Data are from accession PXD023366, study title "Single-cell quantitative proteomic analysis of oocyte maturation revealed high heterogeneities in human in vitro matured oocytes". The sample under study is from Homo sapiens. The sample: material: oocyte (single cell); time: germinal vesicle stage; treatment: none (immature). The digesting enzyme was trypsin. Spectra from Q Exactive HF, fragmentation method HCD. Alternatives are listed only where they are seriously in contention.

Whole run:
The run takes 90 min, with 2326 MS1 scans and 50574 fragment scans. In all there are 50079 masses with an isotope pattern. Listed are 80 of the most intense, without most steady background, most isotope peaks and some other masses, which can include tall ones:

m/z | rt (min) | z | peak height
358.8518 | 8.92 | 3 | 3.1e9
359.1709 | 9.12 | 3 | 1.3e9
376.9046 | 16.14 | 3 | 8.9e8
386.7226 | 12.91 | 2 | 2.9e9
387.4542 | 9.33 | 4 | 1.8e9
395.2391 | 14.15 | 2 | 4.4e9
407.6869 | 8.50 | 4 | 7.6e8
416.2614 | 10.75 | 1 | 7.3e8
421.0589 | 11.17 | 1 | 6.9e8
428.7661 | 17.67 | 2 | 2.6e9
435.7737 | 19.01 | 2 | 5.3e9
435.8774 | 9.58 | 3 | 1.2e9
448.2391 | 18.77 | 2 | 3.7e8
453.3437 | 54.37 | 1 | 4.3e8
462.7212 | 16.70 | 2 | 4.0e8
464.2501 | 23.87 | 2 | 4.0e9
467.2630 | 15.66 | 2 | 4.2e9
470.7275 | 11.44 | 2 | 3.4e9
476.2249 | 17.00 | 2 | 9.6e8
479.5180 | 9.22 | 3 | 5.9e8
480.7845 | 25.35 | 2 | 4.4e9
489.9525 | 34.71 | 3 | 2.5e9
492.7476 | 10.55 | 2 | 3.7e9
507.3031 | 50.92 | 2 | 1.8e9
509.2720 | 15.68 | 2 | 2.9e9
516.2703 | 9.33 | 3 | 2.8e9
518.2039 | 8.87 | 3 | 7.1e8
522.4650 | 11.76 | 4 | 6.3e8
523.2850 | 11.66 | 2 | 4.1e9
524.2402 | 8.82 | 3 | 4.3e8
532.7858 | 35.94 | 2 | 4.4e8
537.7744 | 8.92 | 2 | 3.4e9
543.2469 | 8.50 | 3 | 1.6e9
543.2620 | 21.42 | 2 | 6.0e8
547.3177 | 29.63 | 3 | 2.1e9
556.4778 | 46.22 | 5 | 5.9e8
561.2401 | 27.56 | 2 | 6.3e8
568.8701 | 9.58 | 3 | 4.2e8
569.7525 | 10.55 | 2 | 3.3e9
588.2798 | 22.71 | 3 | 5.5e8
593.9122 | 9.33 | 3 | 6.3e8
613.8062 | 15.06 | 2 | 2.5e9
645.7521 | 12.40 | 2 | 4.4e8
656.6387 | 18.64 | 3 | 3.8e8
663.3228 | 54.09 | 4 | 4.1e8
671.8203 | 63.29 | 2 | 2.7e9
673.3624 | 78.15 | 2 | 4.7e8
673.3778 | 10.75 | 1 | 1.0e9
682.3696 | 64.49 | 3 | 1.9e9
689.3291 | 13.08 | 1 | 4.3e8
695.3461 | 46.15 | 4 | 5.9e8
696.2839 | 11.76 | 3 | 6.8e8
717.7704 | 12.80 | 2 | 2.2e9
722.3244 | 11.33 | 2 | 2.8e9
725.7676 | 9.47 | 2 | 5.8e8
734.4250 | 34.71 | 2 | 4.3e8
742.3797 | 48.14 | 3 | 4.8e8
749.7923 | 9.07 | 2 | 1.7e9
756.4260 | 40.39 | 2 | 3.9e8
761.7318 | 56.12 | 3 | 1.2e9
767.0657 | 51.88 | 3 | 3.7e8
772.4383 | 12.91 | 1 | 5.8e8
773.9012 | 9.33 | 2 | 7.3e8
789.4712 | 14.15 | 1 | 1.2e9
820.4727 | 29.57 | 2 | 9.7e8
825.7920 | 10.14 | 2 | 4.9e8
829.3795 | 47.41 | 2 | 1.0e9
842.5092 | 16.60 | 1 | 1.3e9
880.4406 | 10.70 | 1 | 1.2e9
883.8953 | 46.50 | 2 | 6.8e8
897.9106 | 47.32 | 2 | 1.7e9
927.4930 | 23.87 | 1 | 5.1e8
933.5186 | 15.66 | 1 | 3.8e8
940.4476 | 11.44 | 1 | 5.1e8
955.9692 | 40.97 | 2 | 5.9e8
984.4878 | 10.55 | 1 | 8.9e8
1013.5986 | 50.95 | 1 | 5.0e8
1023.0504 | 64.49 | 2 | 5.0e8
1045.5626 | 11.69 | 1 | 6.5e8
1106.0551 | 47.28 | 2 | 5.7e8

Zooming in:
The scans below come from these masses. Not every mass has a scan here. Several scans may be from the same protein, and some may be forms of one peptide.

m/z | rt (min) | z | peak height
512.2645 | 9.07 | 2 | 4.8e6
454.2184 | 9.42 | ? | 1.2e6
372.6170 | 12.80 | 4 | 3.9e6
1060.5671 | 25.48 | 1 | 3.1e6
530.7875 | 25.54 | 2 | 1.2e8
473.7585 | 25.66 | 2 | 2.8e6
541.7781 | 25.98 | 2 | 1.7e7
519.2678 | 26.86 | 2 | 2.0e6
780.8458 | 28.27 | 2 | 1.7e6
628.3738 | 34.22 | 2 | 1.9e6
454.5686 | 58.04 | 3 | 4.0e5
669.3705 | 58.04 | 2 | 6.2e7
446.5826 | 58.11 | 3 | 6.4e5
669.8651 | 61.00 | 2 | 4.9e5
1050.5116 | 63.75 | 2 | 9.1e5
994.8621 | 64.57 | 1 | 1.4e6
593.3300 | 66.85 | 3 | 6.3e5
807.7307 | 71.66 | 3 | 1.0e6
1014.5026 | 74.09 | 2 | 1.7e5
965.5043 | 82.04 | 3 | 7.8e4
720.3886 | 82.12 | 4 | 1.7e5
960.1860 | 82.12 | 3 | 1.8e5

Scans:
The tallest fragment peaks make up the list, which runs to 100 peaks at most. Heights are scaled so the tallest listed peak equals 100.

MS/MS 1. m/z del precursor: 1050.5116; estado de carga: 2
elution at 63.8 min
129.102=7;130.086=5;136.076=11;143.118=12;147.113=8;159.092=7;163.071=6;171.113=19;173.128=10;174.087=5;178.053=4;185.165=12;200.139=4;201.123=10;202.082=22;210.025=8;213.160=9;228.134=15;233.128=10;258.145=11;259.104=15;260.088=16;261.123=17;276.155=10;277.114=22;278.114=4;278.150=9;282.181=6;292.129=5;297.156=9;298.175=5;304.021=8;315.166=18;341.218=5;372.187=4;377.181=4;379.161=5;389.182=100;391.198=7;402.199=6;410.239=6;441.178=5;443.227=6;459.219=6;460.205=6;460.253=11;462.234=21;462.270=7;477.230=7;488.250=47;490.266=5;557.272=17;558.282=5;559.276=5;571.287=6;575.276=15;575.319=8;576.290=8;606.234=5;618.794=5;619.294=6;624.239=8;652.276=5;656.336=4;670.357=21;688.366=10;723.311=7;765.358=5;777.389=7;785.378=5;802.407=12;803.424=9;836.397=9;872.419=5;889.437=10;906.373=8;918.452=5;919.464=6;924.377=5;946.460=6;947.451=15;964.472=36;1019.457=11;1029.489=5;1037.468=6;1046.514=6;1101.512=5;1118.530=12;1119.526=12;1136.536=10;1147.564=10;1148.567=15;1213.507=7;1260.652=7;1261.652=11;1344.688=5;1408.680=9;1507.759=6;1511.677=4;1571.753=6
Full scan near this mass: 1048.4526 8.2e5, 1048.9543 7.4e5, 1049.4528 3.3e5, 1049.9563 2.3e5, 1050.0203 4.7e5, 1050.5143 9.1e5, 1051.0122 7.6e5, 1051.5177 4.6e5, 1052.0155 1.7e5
Matches:
1) AVIGSTYM(+15.99)LTQDEVLWEK with an M+1 precursor (more likely than not, 70%)
Protein: Major vault protein (MVP, Q14764), if the peptide is right
Fragment matches: y1-H2O (129.102) | y1-NH3 (130.086) | Imm-Y (136.076) | a2 (143.118) | y1 (147.113) | Imm-W (159.092) | b2 (171.113) | y2-H2O (258.145) | y2 (276.155) | b4 (341.218) | b5-H2O (410.239) | y3 (462.234) | y4 (575.319) | y6 (803.424) | y13²⁺ (836.397) | y7 (918.452) | y8-NH3 (1029.489) | y8 (1046.514) | y9 (1147.564) | y9 isotope (1148.567) | y10 (1260.652) | y10 isotope (1261.652)

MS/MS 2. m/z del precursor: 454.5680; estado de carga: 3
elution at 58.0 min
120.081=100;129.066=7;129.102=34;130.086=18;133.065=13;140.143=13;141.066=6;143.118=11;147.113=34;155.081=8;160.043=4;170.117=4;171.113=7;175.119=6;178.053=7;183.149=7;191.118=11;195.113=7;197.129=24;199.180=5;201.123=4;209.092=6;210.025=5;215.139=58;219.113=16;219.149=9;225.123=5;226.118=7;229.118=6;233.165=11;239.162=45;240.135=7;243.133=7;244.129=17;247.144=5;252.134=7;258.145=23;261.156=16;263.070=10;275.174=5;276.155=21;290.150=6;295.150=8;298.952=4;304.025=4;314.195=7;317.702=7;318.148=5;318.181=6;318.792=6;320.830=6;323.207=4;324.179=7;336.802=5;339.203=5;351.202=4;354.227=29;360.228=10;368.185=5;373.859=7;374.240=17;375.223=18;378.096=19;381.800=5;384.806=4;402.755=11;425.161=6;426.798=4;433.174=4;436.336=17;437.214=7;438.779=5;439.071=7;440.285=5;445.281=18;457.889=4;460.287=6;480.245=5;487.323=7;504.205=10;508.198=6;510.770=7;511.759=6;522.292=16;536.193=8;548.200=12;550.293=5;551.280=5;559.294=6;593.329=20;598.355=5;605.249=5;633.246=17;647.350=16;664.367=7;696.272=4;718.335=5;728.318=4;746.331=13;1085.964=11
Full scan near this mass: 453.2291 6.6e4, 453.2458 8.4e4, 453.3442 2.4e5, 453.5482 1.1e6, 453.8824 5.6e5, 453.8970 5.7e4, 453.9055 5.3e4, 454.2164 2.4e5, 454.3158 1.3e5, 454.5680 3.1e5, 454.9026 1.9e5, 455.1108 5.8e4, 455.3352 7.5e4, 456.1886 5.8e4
Matches:
1) ELPPGVEELLNK + an aluminium ion in place of three protons (+23.958 Da) (site open) (highly likely, 90%)
Protein: Major vault protein (MVP, Q14764)
Fragment matches: y1-H2O (129.102) | y1-NH3 (130.086) | y1 (147.113) | a2 (215.139) | b2-H2O (225.123) | b2 (243.133) | y2-NH3 (244.129) | internal PPG (252.134) | y2 (261.156) | internal PPGV (351.202) | y10³⁺ (373.859) | y3 (374.240) | y4 (487.323) | internal PPGVE(+23.96) (504.205) | y9²⁺ (511.759) | internal PGVE(+23.96)E (536.193) | y10-H2O²⁺ (551.280) | b6 (593.329) | y5-H2O (598.355) | internal PPGVE(+23.96)E (633.246) | a7 (718.335) | b7-H2O (728.318) | b7 (746.331)

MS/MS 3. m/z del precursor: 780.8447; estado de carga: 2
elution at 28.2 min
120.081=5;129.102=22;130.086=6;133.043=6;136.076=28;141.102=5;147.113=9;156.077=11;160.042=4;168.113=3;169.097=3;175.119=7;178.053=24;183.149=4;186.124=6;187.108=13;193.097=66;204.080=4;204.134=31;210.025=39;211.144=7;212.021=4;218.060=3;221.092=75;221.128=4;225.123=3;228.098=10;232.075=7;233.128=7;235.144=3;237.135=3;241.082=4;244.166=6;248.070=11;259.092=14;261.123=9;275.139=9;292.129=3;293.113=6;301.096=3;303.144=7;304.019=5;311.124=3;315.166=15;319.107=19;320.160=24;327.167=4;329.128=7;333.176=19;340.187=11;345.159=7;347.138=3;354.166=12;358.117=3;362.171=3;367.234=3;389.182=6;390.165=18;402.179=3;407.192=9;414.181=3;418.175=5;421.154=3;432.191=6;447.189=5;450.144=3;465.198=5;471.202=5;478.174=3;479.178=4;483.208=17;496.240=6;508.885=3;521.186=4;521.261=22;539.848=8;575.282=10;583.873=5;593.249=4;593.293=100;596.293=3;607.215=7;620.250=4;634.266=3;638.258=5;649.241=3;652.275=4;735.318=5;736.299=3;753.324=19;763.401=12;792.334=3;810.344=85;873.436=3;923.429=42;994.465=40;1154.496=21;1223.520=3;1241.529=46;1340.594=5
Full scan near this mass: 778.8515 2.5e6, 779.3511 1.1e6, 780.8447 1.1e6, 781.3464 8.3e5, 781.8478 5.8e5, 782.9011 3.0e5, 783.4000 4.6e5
Matches:
1) GYVSC(+57.02)ALGC(+57.02)PYEGK (almost certain, 99%)
Protein: Hydroxymethylglutaryl-CoA lyase, mitochondrial (HMGCL, P35914)
Fragment matches: y1-H2O (129.102) | y1-NH3 (130.086) | Imm-C(cam) (133.043) | Imm-Y (136.076) | y1 (147.113) | y2-H2O (186.124) | y2-NH3 (187.108) | a2 (193.097) | internal C(+57.02)A-CO (204.080) | y2 (204.134) | internal GC(+57.02) (218.060) | b2 (221.092) | internal C(+57.02)A (232.075) | internal PY-CO (233.128) | internal SC(+57.02) (248.070) | internal PY (261.123) | internal YE (293.113) | internal SC(+57.02)A-H2O (301.096) | y3-H2O (315.166) | internal SC(+57.02)A (319.107) | b3 (320.160) | internal VSC(+57.02)-H2O (329.128) | y3 (333.176) | internal C(+57.02)AL (345.159) | internal VSC(+57.02) (347.138) | b4-H2O (389.182) | internal PYE (390.165) | internal C(+57.02)ALG (402.179) | b4 (407.192) | internal VSC(+57.02)A (418.175) | internal C(+57.02)PY (421.154) | internal SC(+57.02)AL (432.191) | internal PYEG (447.189) | internal GC(+57.02)PY (478.174) | y4 (496.240) | y5-H2O (575.282) | y5 (593.293) | b6-H2O (620.250) | b6 (638.258) | y6-H2O (735.318) | y6-NH3 (736.299) | y6 (753.324) | y7-H2O (792.334) | y7 (810.344) | y8 (923.429) | y9 (994.465) | y10 (1154.496) | y11-H2O (1223.520) | y11 (1241.529) | y12 (1340.594)

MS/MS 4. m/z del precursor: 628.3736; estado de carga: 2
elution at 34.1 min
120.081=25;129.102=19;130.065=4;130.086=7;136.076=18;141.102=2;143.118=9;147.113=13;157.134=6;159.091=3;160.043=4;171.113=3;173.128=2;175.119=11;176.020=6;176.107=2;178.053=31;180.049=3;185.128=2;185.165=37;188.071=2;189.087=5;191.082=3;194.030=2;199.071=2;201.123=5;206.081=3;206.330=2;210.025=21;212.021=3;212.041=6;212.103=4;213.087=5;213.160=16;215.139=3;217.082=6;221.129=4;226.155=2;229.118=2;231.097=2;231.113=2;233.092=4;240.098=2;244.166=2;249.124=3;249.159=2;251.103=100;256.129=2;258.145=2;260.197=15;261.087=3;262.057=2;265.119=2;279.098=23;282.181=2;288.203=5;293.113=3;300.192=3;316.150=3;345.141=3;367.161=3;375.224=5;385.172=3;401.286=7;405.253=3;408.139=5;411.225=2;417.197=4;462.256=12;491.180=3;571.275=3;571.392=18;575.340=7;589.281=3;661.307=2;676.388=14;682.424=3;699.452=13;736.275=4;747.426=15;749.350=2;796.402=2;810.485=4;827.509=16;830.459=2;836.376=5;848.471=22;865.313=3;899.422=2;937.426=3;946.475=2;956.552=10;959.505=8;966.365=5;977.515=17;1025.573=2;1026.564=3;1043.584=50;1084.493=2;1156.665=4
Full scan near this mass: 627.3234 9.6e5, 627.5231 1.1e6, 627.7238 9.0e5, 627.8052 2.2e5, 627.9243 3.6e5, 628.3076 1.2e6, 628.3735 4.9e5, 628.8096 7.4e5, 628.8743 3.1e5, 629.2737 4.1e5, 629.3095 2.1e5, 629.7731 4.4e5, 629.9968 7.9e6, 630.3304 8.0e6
Matches:
1) VLSEQQGLLLR (almost certain, 99%)
Protein: Major vault protein (MVP, Q14764)
Fragment matches: y1 (175.119) | a2 (185.165) | b2 (213.160) | b3-H2O (282.181) | y2 (288.203) | b3 (300.192) | internal SEQ (345.141) | y3 (401.286) | b4-H2O (411.225) | y5 (571.392) | y6-NH3 (682.424) | y6 (699.452) | y7-NH3 (810.485) | y7 (827.509) | y8 (956.552) | y9-H2O (1025.573) | y9-NH3 (1026.564) | y9 (1043.584) | y10 (1156.665)

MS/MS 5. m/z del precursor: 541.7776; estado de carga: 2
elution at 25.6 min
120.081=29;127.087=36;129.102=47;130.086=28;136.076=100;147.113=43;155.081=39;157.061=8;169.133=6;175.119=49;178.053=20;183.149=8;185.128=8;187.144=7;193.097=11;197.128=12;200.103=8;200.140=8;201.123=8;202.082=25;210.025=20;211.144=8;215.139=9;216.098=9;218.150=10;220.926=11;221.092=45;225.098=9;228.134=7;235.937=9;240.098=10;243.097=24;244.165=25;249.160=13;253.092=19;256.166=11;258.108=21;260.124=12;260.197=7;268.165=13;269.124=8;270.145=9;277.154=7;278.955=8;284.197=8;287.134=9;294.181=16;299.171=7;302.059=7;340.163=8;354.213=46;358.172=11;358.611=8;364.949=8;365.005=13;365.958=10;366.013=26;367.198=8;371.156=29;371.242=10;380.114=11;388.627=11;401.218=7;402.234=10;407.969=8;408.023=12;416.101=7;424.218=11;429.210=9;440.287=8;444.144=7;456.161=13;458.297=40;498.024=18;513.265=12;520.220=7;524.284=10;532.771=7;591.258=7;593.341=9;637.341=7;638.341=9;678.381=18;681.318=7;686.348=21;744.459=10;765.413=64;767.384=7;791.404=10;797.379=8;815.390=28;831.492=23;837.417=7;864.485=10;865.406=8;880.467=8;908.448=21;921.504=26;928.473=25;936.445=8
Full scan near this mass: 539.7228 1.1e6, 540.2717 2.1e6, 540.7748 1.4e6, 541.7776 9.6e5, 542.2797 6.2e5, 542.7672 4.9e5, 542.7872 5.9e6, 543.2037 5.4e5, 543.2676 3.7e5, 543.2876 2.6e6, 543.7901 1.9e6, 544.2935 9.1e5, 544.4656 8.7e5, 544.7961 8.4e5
Matches:
1) GPLEYVPSAK + a sodium ion in place of a proton (+21.982 Da) (site open) (highly likely, 90%)
Protein: Major vault protein (MVP, Q14764)
Fragment matches: a2 (127.087) | y1-H2O (129.102) | y1-NH3 (130.086) | Imm-Y (136.076) | y1 (147.113) | b2 (155.081) | y2-H2O (200.140) | y2-NH3 (201.123) | y2 (218.150) | b3 (268.165) | y4 (402.234) | y9²⁺ (513.265) | p-H2O²⁺ (532.771) | b6 (681.318) | y7-H2O (797.379) | y7 (815.390) | a8 (837.417) | b8 (865.406) | a9 (908.448) | y8 (928.473) | b9 (936.445)

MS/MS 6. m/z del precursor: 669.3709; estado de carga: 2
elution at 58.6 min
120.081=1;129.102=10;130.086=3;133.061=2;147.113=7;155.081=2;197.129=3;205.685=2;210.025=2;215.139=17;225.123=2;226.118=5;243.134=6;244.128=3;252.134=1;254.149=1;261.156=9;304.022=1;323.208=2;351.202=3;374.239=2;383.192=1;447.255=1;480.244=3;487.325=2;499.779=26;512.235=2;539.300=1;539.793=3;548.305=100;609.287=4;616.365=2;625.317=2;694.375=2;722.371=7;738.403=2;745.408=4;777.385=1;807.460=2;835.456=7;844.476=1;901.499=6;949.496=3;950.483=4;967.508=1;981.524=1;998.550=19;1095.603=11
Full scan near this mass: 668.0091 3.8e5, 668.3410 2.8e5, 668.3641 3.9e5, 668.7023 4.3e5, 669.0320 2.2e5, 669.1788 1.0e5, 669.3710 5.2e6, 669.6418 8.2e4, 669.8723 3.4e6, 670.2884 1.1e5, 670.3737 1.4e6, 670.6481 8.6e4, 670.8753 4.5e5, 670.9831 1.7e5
Relative to scan 2, this peptide measures about 23.95 Da lighter. The peaks in common include that scan's b2, y1, y2, y3 and y4. Moved by the same mass, divided by the ion's charge: that scan's b7 to 722.371, y9²⁺ to 499.779.
Matches:
1) ELPPGVEELLNK (almost certain, 99%)
Protein: Major vault protein (MVP, Q14764)
Fragment matches: y1-H2O (129.102) | y1-NH3 (130.086) | y1 (147.113) | internal PG (155.081) | a2 (215.139) | b2-H2O (225.123) | b2 (243.134) | y2-NH3 (244.128) | internal PPG (252.134) | internal PGV (254.149) | y2 (261.156) | internal PPGV (351.202) | y3 (374.239) | internal PGVE (383.192) | internal PPGVE (480.244) | y4 (487.325) | y9²⁺ (499.779) | internal PGVEE (512.235) | y10-H2O²⁺ (539.300) | y10-NH3²⁺ (539.793) | y10²⁺ (548.305) | internal PPGVEE (609.287) | y5 (616.365) | internal PGVEEL (625.317) | a7 (694.375) | b7 (722.371) | y6 (745.408) | y7 (844.476) | y8 (901.499) | y9-NH3 (981.524) | y9 (998.550) | y10 (1095.603)

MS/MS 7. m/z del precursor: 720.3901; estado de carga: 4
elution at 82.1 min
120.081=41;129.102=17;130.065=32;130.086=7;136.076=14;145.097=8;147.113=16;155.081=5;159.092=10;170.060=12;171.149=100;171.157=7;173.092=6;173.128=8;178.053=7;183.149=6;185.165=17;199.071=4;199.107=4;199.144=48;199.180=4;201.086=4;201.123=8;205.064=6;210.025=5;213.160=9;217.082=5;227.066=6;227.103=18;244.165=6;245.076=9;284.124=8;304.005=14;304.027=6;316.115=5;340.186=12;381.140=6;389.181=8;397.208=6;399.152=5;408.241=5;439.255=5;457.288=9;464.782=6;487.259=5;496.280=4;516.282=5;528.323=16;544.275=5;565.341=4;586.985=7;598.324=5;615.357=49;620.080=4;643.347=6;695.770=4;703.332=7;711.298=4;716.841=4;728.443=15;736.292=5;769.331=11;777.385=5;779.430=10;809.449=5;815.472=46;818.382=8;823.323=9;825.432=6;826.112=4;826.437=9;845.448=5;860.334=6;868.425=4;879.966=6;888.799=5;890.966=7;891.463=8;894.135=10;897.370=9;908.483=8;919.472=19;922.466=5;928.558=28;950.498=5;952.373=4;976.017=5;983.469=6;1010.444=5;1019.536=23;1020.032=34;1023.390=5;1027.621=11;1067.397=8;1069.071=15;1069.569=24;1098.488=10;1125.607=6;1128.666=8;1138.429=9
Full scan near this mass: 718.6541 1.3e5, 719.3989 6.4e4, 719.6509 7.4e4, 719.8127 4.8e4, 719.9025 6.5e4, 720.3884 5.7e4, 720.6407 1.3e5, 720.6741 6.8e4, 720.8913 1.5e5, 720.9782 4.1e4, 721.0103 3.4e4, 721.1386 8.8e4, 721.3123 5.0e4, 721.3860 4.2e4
Matches:
1) VVFGPELVSLGPEEQFTVLSLSAGRPK with a sodium ion in place of a proton (+21.982 Da) (unlocalised) (highly likely, 90%)
Protein: Major vault protein (MVP, Q14764)
Fragment matches: Imm-F (120.081) | y1-H2O (129.102) | y1-NH3 (130.086) | y1 (147.113) | internal GP (155.081) | a2 (171.149) | internal SL-CO (173.128) | internal LV-CO (185.165) | internal PE-CO (199.107) | b2 (199.144) | internal SL (201.123) | internal LV (213.160) | internal PE (227.103) | y2 (244.165) | internal GPE (284.124) | internal PEL (340.186) | internal GPEL (397.208) | y8²⁺ (408.241) | internal PELV (439.255) | y4 (457.288) | y9²⁺ (464.782) | y5 (528.323) | y6-NH3 (598.324) | y6 (615.357) | y7 (728.443) | y8 (815.472) | y23³⁺ (826.112) | y16²⁺ (890.966) | y16²⁺ isotope (891.463) | y25³⁺ (894.135) | y17²⁺ (919.472) | y9 (928.558) | y18²⁺ (976.017) | y19²⁺ (1019.536) | y19²⁺ isotope (1020.032) | y10 (1027.621) | y20²⁺ (1069.071) | y20²⁺ isotope (1069.569) | y21²⁺ (1125.607) | y11 (1128.666)

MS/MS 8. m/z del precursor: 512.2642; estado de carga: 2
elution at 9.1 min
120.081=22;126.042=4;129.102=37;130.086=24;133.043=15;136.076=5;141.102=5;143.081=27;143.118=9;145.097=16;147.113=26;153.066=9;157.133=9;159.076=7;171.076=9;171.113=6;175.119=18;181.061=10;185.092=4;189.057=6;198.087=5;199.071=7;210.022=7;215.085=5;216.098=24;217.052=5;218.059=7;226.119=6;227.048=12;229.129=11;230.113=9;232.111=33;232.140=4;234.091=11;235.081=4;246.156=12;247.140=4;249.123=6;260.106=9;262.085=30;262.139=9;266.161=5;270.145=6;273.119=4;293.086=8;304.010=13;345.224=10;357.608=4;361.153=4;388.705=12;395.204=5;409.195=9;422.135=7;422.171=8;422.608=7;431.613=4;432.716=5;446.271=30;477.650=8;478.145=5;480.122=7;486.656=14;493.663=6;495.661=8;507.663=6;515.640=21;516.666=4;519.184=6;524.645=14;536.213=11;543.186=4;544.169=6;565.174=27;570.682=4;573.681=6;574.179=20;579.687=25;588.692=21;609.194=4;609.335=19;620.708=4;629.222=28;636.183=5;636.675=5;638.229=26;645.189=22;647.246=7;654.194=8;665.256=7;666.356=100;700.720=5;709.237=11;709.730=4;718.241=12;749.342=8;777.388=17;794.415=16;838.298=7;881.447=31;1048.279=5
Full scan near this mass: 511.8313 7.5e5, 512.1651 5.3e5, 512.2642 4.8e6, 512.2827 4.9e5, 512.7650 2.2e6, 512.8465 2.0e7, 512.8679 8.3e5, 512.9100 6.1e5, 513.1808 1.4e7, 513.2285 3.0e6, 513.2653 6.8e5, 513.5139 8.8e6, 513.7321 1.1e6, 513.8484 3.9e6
Matches:
1) AASQGYTVAR (almost certain, 99%)
Protein: Protein sel-1 homolog 1 (SEL1L, Q9UBV2)
Fragment matches: Imm-Y (136.076) | b2 (143.081) | y1 (175.119) | y2-NH3 (229.129) | b3 (230.113) | y2 (246.156) | internal SQG (273.119) | y3 (345.224) | y7-H2O²⁺ (388.705) | y8-NH3²⁺ (432.716) | y4 (446.271) | y5 (609.335) | y6 (666.356) | y7-NH3 (777.388) | y7 (794.415) | y8 (881.447)

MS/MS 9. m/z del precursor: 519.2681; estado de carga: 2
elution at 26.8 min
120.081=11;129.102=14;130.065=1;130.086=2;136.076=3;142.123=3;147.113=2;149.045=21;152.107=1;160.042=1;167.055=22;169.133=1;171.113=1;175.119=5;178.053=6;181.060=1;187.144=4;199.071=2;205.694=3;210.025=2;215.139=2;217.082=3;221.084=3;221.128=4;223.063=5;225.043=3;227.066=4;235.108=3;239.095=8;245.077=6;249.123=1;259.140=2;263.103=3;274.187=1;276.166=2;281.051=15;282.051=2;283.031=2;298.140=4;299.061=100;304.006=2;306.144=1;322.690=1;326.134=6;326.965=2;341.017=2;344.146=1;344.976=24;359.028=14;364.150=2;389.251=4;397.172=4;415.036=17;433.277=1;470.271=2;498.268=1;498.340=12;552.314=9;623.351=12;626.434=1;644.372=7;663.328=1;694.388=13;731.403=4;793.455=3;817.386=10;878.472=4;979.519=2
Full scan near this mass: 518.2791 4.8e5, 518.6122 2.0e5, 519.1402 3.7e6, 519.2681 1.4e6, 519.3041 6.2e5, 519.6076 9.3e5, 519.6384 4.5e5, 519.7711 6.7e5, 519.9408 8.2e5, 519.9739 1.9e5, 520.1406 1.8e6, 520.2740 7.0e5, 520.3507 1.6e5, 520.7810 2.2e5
Matches:
1) EDVAAYITR (almost certain, 99%)
Protein: Alanine aminotransferase 2 (GPT2, Q8TD30)
Fragment matches: Imm-Y (136.076) | y1 (175.119) | a2 (217.082) | b2-H2O (227.066) | b2 (245.077) | y2-NH3 (259.140) | y2 (276.166) | b3-H2O (326.134) | b3 (344.146) | y3 (389.251) | b4-H2O (397.172) | y4 (552.314) | y5 (623.351) | y6 (694.388) | y7 (793.455)
Probably co-isolated: LTFDTTFSPNTGKK (3+, m/z 519.61): y1 (147.113) | b2 (215.139) | y4 (433.277) | y6 (644.372) | y7 (731.403) | y8 (878.472) | y9 (979.519)

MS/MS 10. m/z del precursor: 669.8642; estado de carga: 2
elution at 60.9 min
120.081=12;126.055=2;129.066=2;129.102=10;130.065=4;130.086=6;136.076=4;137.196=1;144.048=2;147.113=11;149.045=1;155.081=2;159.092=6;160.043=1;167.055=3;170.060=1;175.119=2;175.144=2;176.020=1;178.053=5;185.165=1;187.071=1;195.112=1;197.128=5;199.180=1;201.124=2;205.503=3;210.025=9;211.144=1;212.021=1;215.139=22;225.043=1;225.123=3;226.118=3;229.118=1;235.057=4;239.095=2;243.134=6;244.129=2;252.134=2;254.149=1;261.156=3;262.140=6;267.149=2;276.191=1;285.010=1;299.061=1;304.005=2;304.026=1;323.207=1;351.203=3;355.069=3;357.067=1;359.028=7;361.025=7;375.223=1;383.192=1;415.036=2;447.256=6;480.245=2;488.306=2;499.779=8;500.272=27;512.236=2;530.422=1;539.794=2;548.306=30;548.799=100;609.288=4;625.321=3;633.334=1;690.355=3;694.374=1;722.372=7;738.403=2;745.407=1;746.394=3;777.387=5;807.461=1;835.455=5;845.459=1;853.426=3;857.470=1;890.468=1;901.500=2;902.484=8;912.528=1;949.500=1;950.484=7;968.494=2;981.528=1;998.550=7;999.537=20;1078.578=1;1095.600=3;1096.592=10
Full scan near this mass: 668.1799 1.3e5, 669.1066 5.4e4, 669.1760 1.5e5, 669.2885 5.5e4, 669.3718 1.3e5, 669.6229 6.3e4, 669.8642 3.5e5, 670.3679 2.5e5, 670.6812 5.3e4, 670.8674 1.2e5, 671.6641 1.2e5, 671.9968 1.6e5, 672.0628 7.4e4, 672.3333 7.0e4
Compared with scan 6, the neutral mass is about 0.99 Da heavier. The peaks in common include that scan's b2, b7 and y1. Moved by the same mass: that scan's y2 to 262.140, y3 to 375.223, y4 to 488.306, y6 to 746.394, y7 to 845.459.
Matches:
1) ELPPGVEELLN(+0.98)K (almost certain, 99%)
Protein: Major vault protein (MVP, Q14764)
Fragment matches: y1-H2O (129.102) | y1-NH3 (130.086) | y1 (147.113) | internal PG (155.081) | internal PP (195.112) | internal VE-CO (201.124) | internal LP (211.144) | a2 (215.139) | b2-H2O (225.123) | internal VE (229.118) | b2 (243.134) | y2-H2O (244.129) | internal PPG (252.134) | internal PGV (254.149) | y2 (262.140) | internal PPGV (351.203) | y3 (375.223) | internal PGVE (383.192) | internal PPGVE (480.245) | y4 (488.306) | y9²⁺ (500.272) | internal PGVEE (512.236) | y10-H2O²⁺ (539.794) | y10²⁺ (548.799) | internal PPGVEE (609.288) | internal PGVEEL (625.321) | a7 (694.374) | b7 (722.372) | y6 (746.394) | y7 (845.459) | y8 (902.484) | y9-H2O (981.528) | y9 (999.537) | y10-H2O (1078.578) | y10 (1096.592)

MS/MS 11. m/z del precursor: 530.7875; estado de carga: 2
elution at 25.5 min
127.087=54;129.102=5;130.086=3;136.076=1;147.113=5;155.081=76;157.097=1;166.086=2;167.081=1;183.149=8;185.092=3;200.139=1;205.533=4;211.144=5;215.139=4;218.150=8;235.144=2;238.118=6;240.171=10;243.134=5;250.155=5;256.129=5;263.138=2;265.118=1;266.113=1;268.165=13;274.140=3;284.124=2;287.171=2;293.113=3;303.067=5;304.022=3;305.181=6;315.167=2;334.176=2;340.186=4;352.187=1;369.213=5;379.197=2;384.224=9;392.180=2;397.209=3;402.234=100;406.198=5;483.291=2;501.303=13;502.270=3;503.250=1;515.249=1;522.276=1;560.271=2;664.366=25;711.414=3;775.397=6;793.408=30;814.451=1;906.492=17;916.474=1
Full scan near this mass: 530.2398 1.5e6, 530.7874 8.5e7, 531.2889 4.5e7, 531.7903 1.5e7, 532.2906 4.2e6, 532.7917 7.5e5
Against scan 5, the neutral mass is about 21.98 Da lighter. Shared peaks include scan 5's b2, b3, y1, y2 and y4. Shifted by that mass: scan 5's y7 to 793.408, y8 to 906.492.
Matches:
1) GPLEYVPSAK (almost certain, 99%)
Protein: Major vault protein (MVP, Q14764)
Fragment matches: a2 (127.087) | y1-H2O (129.102) | y1-NH3 (130.086) | Imm-Y (136.076) | y1 (147.113) | b2 (155.081) | internal PS-CO (157.097) | internal PS-H2O (167.081) | internal PL-CO (183.149) | internal PS (185.092) | y2-H2O (200.139) | internal PL (211.144) | internal LE-CO (215.139) | y2 (218.150) | internal YV-CO (235.144) | internal PSA-H2O (238.118) | a3 (240.171) | internal LE (243.134) | b3-H2O (250.155) | internal PSA (256.129) | internal YV (263.138) | internal EY-CO (265.118) | b3 (268.165) | y3-H2O (287.171) | internal EY (293.113) | y3 (305.181) | internal PLE (340.186) | a4 (369.213) | b4-H2O (379.197) | y4-H2O (384.224) | internal EYV (392.180) | b4 (397.209) | y4 (402.234) | internal LEY (406.198) | y5-H2O (483.291) | y5 (501.303) | internal PLEY (503.250) | p-NH3²⁺ (522.276) | b5 (560.271) | y6 (664.366) | y7-H2O (775.397) | y7 (793.408) | y8 (906.492)

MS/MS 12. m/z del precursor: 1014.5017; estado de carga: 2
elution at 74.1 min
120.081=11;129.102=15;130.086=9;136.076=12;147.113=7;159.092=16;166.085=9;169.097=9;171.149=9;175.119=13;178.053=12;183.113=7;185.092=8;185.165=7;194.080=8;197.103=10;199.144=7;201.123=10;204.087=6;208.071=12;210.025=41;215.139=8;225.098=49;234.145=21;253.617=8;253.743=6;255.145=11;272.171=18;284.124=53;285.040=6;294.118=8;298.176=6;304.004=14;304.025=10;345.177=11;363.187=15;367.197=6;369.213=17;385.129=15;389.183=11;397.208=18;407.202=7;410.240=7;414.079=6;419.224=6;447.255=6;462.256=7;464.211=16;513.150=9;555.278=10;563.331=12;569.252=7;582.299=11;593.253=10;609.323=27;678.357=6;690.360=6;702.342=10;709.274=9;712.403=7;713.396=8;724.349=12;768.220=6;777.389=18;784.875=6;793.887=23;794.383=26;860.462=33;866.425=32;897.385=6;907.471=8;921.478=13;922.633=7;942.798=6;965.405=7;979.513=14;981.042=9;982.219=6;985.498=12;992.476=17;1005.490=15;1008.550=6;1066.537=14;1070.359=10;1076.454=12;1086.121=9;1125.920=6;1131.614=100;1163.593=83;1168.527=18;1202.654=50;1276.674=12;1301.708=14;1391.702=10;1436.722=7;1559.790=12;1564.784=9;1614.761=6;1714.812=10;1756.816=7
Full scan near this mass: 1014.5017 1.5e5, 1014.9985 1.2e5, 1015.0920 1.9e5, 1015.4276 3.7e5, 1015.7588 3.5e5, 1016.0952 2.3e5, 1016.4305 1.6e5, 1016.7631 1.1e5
Matches:
1) VVAGDEWLFEGPGTYIPR and a sodium ion in place of a proton (+21.982 Da), position not fixed by the fragments (about even, 40%)
Protein: Major vault protein (MVP, Q14764), if the peptide is right
Fragment matches: Imm-F (120.081) | Imm-Y (136.076) | Imm-W (159.092) | a2 (171.149) | y1 (175.119) | b2 (199.144) | y2-NH3 (255.145) | y2 (272.171) | b5 (464.211) | b6 (593.253) | y8 (860.462) | p-H2O²⁺ (1005.490) | b10 (1168.527) | y13 (1564.784) | b16 (1756.816)

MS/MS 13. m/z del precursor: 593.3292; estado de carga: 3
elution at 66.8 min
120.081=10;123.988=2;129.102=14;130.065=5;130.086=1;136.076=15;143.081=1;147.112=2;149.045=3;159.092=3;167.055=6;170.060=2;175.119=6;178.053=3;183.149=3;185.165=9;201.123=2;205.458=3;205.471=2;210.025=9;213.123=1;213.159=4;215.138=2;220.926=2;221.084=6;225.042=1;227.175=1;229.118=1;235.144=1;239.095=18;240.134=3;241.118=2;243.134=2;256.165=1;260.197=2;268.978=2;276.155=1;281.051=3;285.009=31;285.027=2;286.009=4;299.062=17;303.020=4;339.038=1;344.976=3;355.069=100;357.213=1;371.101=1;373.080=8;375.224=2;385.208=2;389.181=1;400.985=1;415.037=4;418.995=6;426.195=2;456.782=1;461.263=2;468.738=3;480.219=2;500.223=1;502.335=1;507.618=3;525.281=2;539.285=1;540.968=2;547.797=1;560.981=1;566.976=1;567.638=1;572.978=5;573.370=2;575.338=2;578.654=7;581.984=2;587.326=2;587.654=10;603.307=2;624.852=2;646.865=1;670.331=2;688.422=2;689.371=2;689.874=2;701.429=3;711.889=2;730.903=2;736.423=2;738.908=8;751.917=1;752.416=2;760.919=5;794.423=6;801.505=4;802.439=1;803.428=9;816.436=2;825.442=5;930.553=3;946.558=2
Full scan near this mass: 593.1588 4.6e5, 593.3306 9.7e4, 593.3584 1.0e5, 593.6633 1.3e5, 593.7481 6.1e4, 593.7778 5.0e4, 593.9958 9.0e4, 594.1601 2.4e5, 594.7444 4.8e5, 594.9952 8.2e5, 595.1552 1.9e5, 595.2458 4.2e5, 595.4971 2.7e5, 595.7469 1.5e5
Matches:
1) KEVEVVEIIQATIIR, carrying a calcium ion in place of two protons (+37.947 Da) at an undetermined site (about even, 40%)
Protein: Major vault protein (MVP, Q14764), if the peptide is right
Fragment matches: y1 (175.119) | b2-H2O (240.134) | b2-NH3 (241.118) | b3 (357.213) | b7²⁺ (426.195) | y4 (502.335) | y13³⁺ (507.618) | y9²⁺ (547.797) | y5 (573.370) | p-H2O³⁺ (587.326) | p-NH3³⁺ (587.654) | b10²⁺ (603.307) | y11²⁺ (646.865) | y6 (701.429) | y13-H2O²⁺ (751.917) | y13-H2O²⁺ isotope (752.416) | y13²⁺ (760.919) | b14²⁺ (802.439) | y14-H2O²⁺ (816.436) | y14²⁺ (825.442)

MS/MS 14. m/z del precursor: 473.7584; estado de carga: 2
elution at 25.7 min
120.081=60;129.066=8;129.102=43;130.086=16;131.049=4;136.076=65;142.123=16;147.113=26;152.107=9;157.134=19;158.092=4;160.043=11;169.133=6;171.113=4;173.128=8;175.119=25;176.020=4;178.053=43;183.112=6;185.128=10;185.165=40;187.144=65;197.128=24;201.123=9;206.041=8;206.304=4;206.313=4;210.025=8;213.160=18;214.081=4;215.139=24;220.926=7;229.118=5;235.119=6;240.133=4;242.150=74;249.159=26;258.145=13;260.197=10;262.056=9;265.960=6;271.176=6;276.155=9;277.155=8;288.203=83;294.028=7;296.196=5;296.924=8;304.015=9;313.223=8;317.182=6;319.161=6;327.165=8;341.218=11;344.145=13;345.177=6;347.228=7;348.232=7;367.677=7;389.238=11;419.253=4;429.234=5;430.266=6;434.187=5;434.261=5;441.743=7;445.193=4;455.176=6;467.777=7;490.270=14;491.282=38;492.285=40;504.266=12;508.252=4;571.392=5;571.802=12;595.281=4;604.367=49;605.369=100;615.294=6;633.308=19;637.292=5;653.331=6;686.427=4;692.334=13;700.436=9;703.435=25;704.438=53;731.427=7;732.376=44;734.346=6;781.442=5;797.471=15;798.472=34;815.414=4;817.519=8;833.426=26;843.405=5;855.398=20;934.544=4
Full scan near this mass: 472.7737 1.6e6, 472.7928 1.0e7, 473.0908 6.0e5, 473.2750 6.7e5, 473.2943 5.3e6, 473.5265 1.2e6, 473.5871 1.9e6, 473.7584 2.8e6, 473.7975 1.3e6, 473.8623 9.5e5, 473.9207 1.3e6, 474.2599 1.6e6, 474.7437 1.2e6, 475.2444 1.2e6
Matches:
1) LTVEDLEK (almost certain, 99%)
Protein: Microtubule-associated protein RP/EB family member 1 (MAPRE1, Q15691)
Fragment matches: y1-H2O (129.102) | y1-NH3 (130.086) | y1 (147.113) | a2 (187.144) | b2-H2O (197.128) | b2 (215.139) | y2-H2O (258.145) | y2 (276.155) | b3-H2O (296.196) | y3 (389.238) | y4 (504.266) | y5-H2O (615.294) | y5 (633.308) | y6 (732.376) | y7-H2O (815.414) | y7 (833.426)
Probably co-isolated: GALVLGSSLK (2+, m/z 472.79): b2 (129.066) | b3 (242.150) | y2 (260.197) | b4 (341.218) | y3 (347.228) | y4 (434.261) | y5 (491.282) | y6 (604.367) | y7 (703.435) | b9 (798.472)

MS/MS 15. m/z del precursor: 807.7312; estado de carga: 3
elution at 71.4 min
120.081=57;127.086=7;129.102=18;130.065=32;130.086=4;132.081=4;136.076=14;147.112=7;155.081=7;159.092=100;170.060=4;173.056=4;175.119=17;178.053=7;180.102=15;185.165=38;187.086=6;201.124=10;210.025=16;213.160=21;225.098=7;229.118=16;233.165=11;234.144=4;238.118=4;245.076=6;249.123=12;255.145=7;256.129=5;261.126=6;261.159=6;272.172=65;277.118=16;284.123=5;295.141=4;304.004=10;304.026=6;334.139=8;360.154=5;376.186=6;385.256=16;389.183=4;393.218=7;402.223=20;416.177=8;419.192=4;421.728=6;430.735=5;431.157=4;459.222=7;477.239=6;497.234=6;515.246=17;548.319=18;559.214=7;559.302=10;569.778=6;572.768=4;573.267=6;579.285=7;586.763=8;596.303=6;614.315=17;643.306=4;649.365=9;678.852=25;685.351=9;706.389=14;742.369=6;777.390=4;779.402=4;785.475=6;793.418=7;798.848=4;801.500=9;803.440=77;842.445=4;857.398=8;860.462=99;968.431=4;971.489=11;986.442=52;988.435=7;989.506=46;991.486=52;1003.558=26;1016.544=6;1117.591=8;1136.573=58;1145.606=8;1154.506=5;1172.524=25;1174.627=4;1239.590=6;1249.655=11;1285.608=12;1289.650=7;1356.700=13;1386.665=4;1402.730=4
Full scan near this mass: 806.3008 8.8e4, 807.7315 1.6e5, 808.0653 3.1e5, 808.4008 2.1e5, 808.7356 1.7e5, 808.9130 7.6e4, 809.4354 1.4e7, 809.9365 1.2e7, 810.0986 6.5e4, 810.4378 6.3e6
Matches:
1) DGDKVVAGDEWLFEGPGTYIPR (almost certain, 99%)
Protein: Major vault protein (MVP, Q14764)
Fragment matches: Imm-F (120.081) | internal GP-CO (127.086) | Imm-Y (136.076) | internal GP (155.081) | Imm-W (159.092) | b2 (173.056) | y1 (175.119) | internal LF-CO (233.165) | internal PGT-H2O (238.118) | internal DE (245.076) | b5-H2O²⁺ (249.123) | y2-NH3 (255.145) | internal PGT (256.129) | internal LF (261.159) | y2 (272.172) | internal FE (277.118) | internal EGP (284.123) | internal FEG (334.139) | y3 (385.256) | y7-H2O²⁺ (393.218) | y7²⁺ (402.223) | b4 (416.177) | internal PGTY (419.192) | y8-H2O²⁺ (421.728) | y8²⁺ (430.735) | internal DEW (431.157) | b5-H2O (497.234) | b5 (515.246) | y4 (548.319) | b11²⁺ (586.763) | b6-H2O (596.303) | b6 (614.315) | b12²⁺ (643.306) | y5 (649.365) | b7 (685.351) | y6 (706.389) | b8 (742.369) | y7 (803.440) | y8-H2O (842.445) | b9 (857.398) | y8 (860.462) | b10-H2O (968.431) | y9-H2O (971.489) | b10 (986.442) | y9 (989.506) | y10 (1136.573) | b11-H2O (1154.506) | b11 (1172.524) | y11 (1249.655) | b12 (1285.608)
Probably co-isolated: VEFTFPDFVTEGAR (2+, m/z 807.90): b2 (229.118) | b3 (376.186) | y7 (779.402) | y9 (991.486) | y12 (1386.665)

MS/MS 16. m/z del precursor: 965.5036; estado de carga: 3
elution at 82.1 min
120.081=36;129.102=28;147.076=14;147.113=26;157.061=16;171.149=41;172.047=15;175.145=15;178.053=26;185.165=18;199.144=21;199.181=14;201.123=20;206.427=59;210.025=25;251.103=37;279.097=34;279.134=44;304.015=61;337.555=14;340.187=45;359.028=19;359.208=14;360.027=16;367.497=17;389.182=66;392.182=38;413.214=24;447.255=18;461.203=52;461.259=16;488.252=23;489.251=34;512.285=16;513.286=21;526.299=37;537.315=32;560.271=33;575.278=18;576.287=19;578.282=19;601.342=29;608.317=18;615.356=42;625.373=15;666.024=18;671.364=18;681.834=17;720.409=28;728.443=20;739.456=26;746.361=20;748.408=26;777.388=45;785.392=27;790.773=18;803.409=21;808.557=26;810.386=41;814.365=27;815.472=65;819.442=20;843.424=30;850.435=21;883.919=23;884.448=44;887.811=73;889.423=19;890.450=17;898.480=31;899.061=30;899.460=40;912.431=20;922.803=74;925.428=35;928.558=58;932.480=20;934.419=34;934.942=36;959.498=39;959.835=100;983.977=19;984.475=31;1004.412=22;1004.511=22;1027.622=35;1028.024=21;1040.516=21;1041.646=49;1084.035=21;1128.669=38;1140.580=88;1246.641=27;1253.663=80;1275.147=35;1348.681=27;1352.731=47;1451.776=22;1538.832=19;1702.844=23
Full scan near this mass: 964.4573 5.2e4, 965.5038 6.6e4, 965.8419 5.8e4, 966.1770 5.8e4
Matches:
1) VVFGPELVSLGPEEQFTVLSLSAGRPK with a calcium ion in place of two protons (+37.947 Da) (unlocalised) (about even, 40%)
Protein: Major vault protein (MVP, Q14764), if the peptide is right
Fragment matches: Imm-F (120.081) | y1-H2O (129.102) | y1 (147.113) | a2 (171.149) | b2 (199.144) | internal PEL (340.187) | y6 (615.356) | y7 (728.443) | y8 (815.472) | y24³⁺ (850.435) | y25³⁺ (899.460) | y9 (928.558) | y26³⁺ (932.480) | p-H2O³⁺ (959.498) | p-NH3³⁺ (959.835) | y10 (1027.622) | y11 (1128.669) | y23²⁺ (1246.641) | y24²⁺ (1275.147) | y25²⁺ (1348.681)

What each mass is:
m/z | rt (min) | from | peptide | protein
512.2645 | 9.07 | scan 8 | AASQGYTVAR | SEL1L
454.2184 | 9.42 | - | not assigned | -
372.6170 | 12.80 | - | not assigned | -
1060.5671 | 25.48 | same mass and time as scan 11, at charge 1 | GPLEYVPSAK | MVP
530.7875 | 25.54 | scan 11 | GPLEYVPSAK | MVP
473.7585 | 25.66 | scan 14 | LTVEDLEK | MAPRE1
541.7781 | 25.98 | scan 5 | GPLEYVPSAK with a sodium ion in place of a proton (+21.982 Da) (unlocalised) | MVP
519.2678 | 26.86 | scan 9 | EDVAAYITR | GPT2
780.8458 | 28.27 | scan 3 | GYVSC(+57.02)ALGC(+57.02)PYEGK | HMGCL
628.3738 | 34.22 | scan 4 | VLSEQQGLLLR | MVP
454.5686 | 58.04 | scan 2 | ELPPGVEELLNK with an aluminium ion in place of three protons (+23.958 Da) (unlocalised) | MVP
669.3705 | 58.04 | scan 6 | ELPPGVEELLNK | MVP
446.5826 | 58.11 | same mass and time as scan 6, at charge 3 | ELPPGVEELLNK | MVP
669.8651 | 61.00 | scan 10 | ELPPGVEELLN(+0.98)K | MVP
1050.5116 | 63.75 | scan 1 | AVIGSTYM(+15.99)LTQDEVLWEK with an M+1 precursor (uncertain) | MVP, if the peptide is right
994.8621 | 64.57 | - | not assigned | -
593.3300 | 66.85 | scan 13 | KEVEVVEIIQATIIR and a calcium ion in place of two protons (+37.947 Da), position not fixed by the fragments (only a guess) | MVP, if the peptide is right
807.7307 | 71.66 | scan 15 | DGDKVVAGDEWLFEGPGTYIPR | MVP
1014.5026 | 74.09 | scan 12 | VVAGDEWLFEGPGTYIPR with a sodium ion in place of a proton (+21.982 Da) (unlocalised) (only a guess) | MVP, if the peptide is right
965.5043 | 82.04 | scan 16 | VVFGPELVSLGPEEQFTVLSLSAGRPK + a calcium ion in place of two protons (+37.947 Da) (site open) (only a guess) | MVP, if the peptide is right
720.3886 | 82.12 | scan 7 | VVFGPELVSLGPEEQFTVLSLSAGRPK with a sodium ion in place of a proton (+21.982 Da) (unlocalised) | MVP
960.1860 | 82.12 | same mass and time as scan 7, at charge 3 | VVFGPELVSLGPEEQFTVLSLSAGRPK plus a sodium ion in place of a proton (+21.982 Da), site not determined | MVP

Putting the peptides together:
- Scans 2, 4, 5, 6, 7, 10, 11 and 15: 5 peptides of Major vault protein (MVP, Q14764). These scans cover residues 133-154, 325-335, 361-370, 418-429 and 480-506 of its 893 residues. Scans 1, 12, 13 and 16 may belong here too.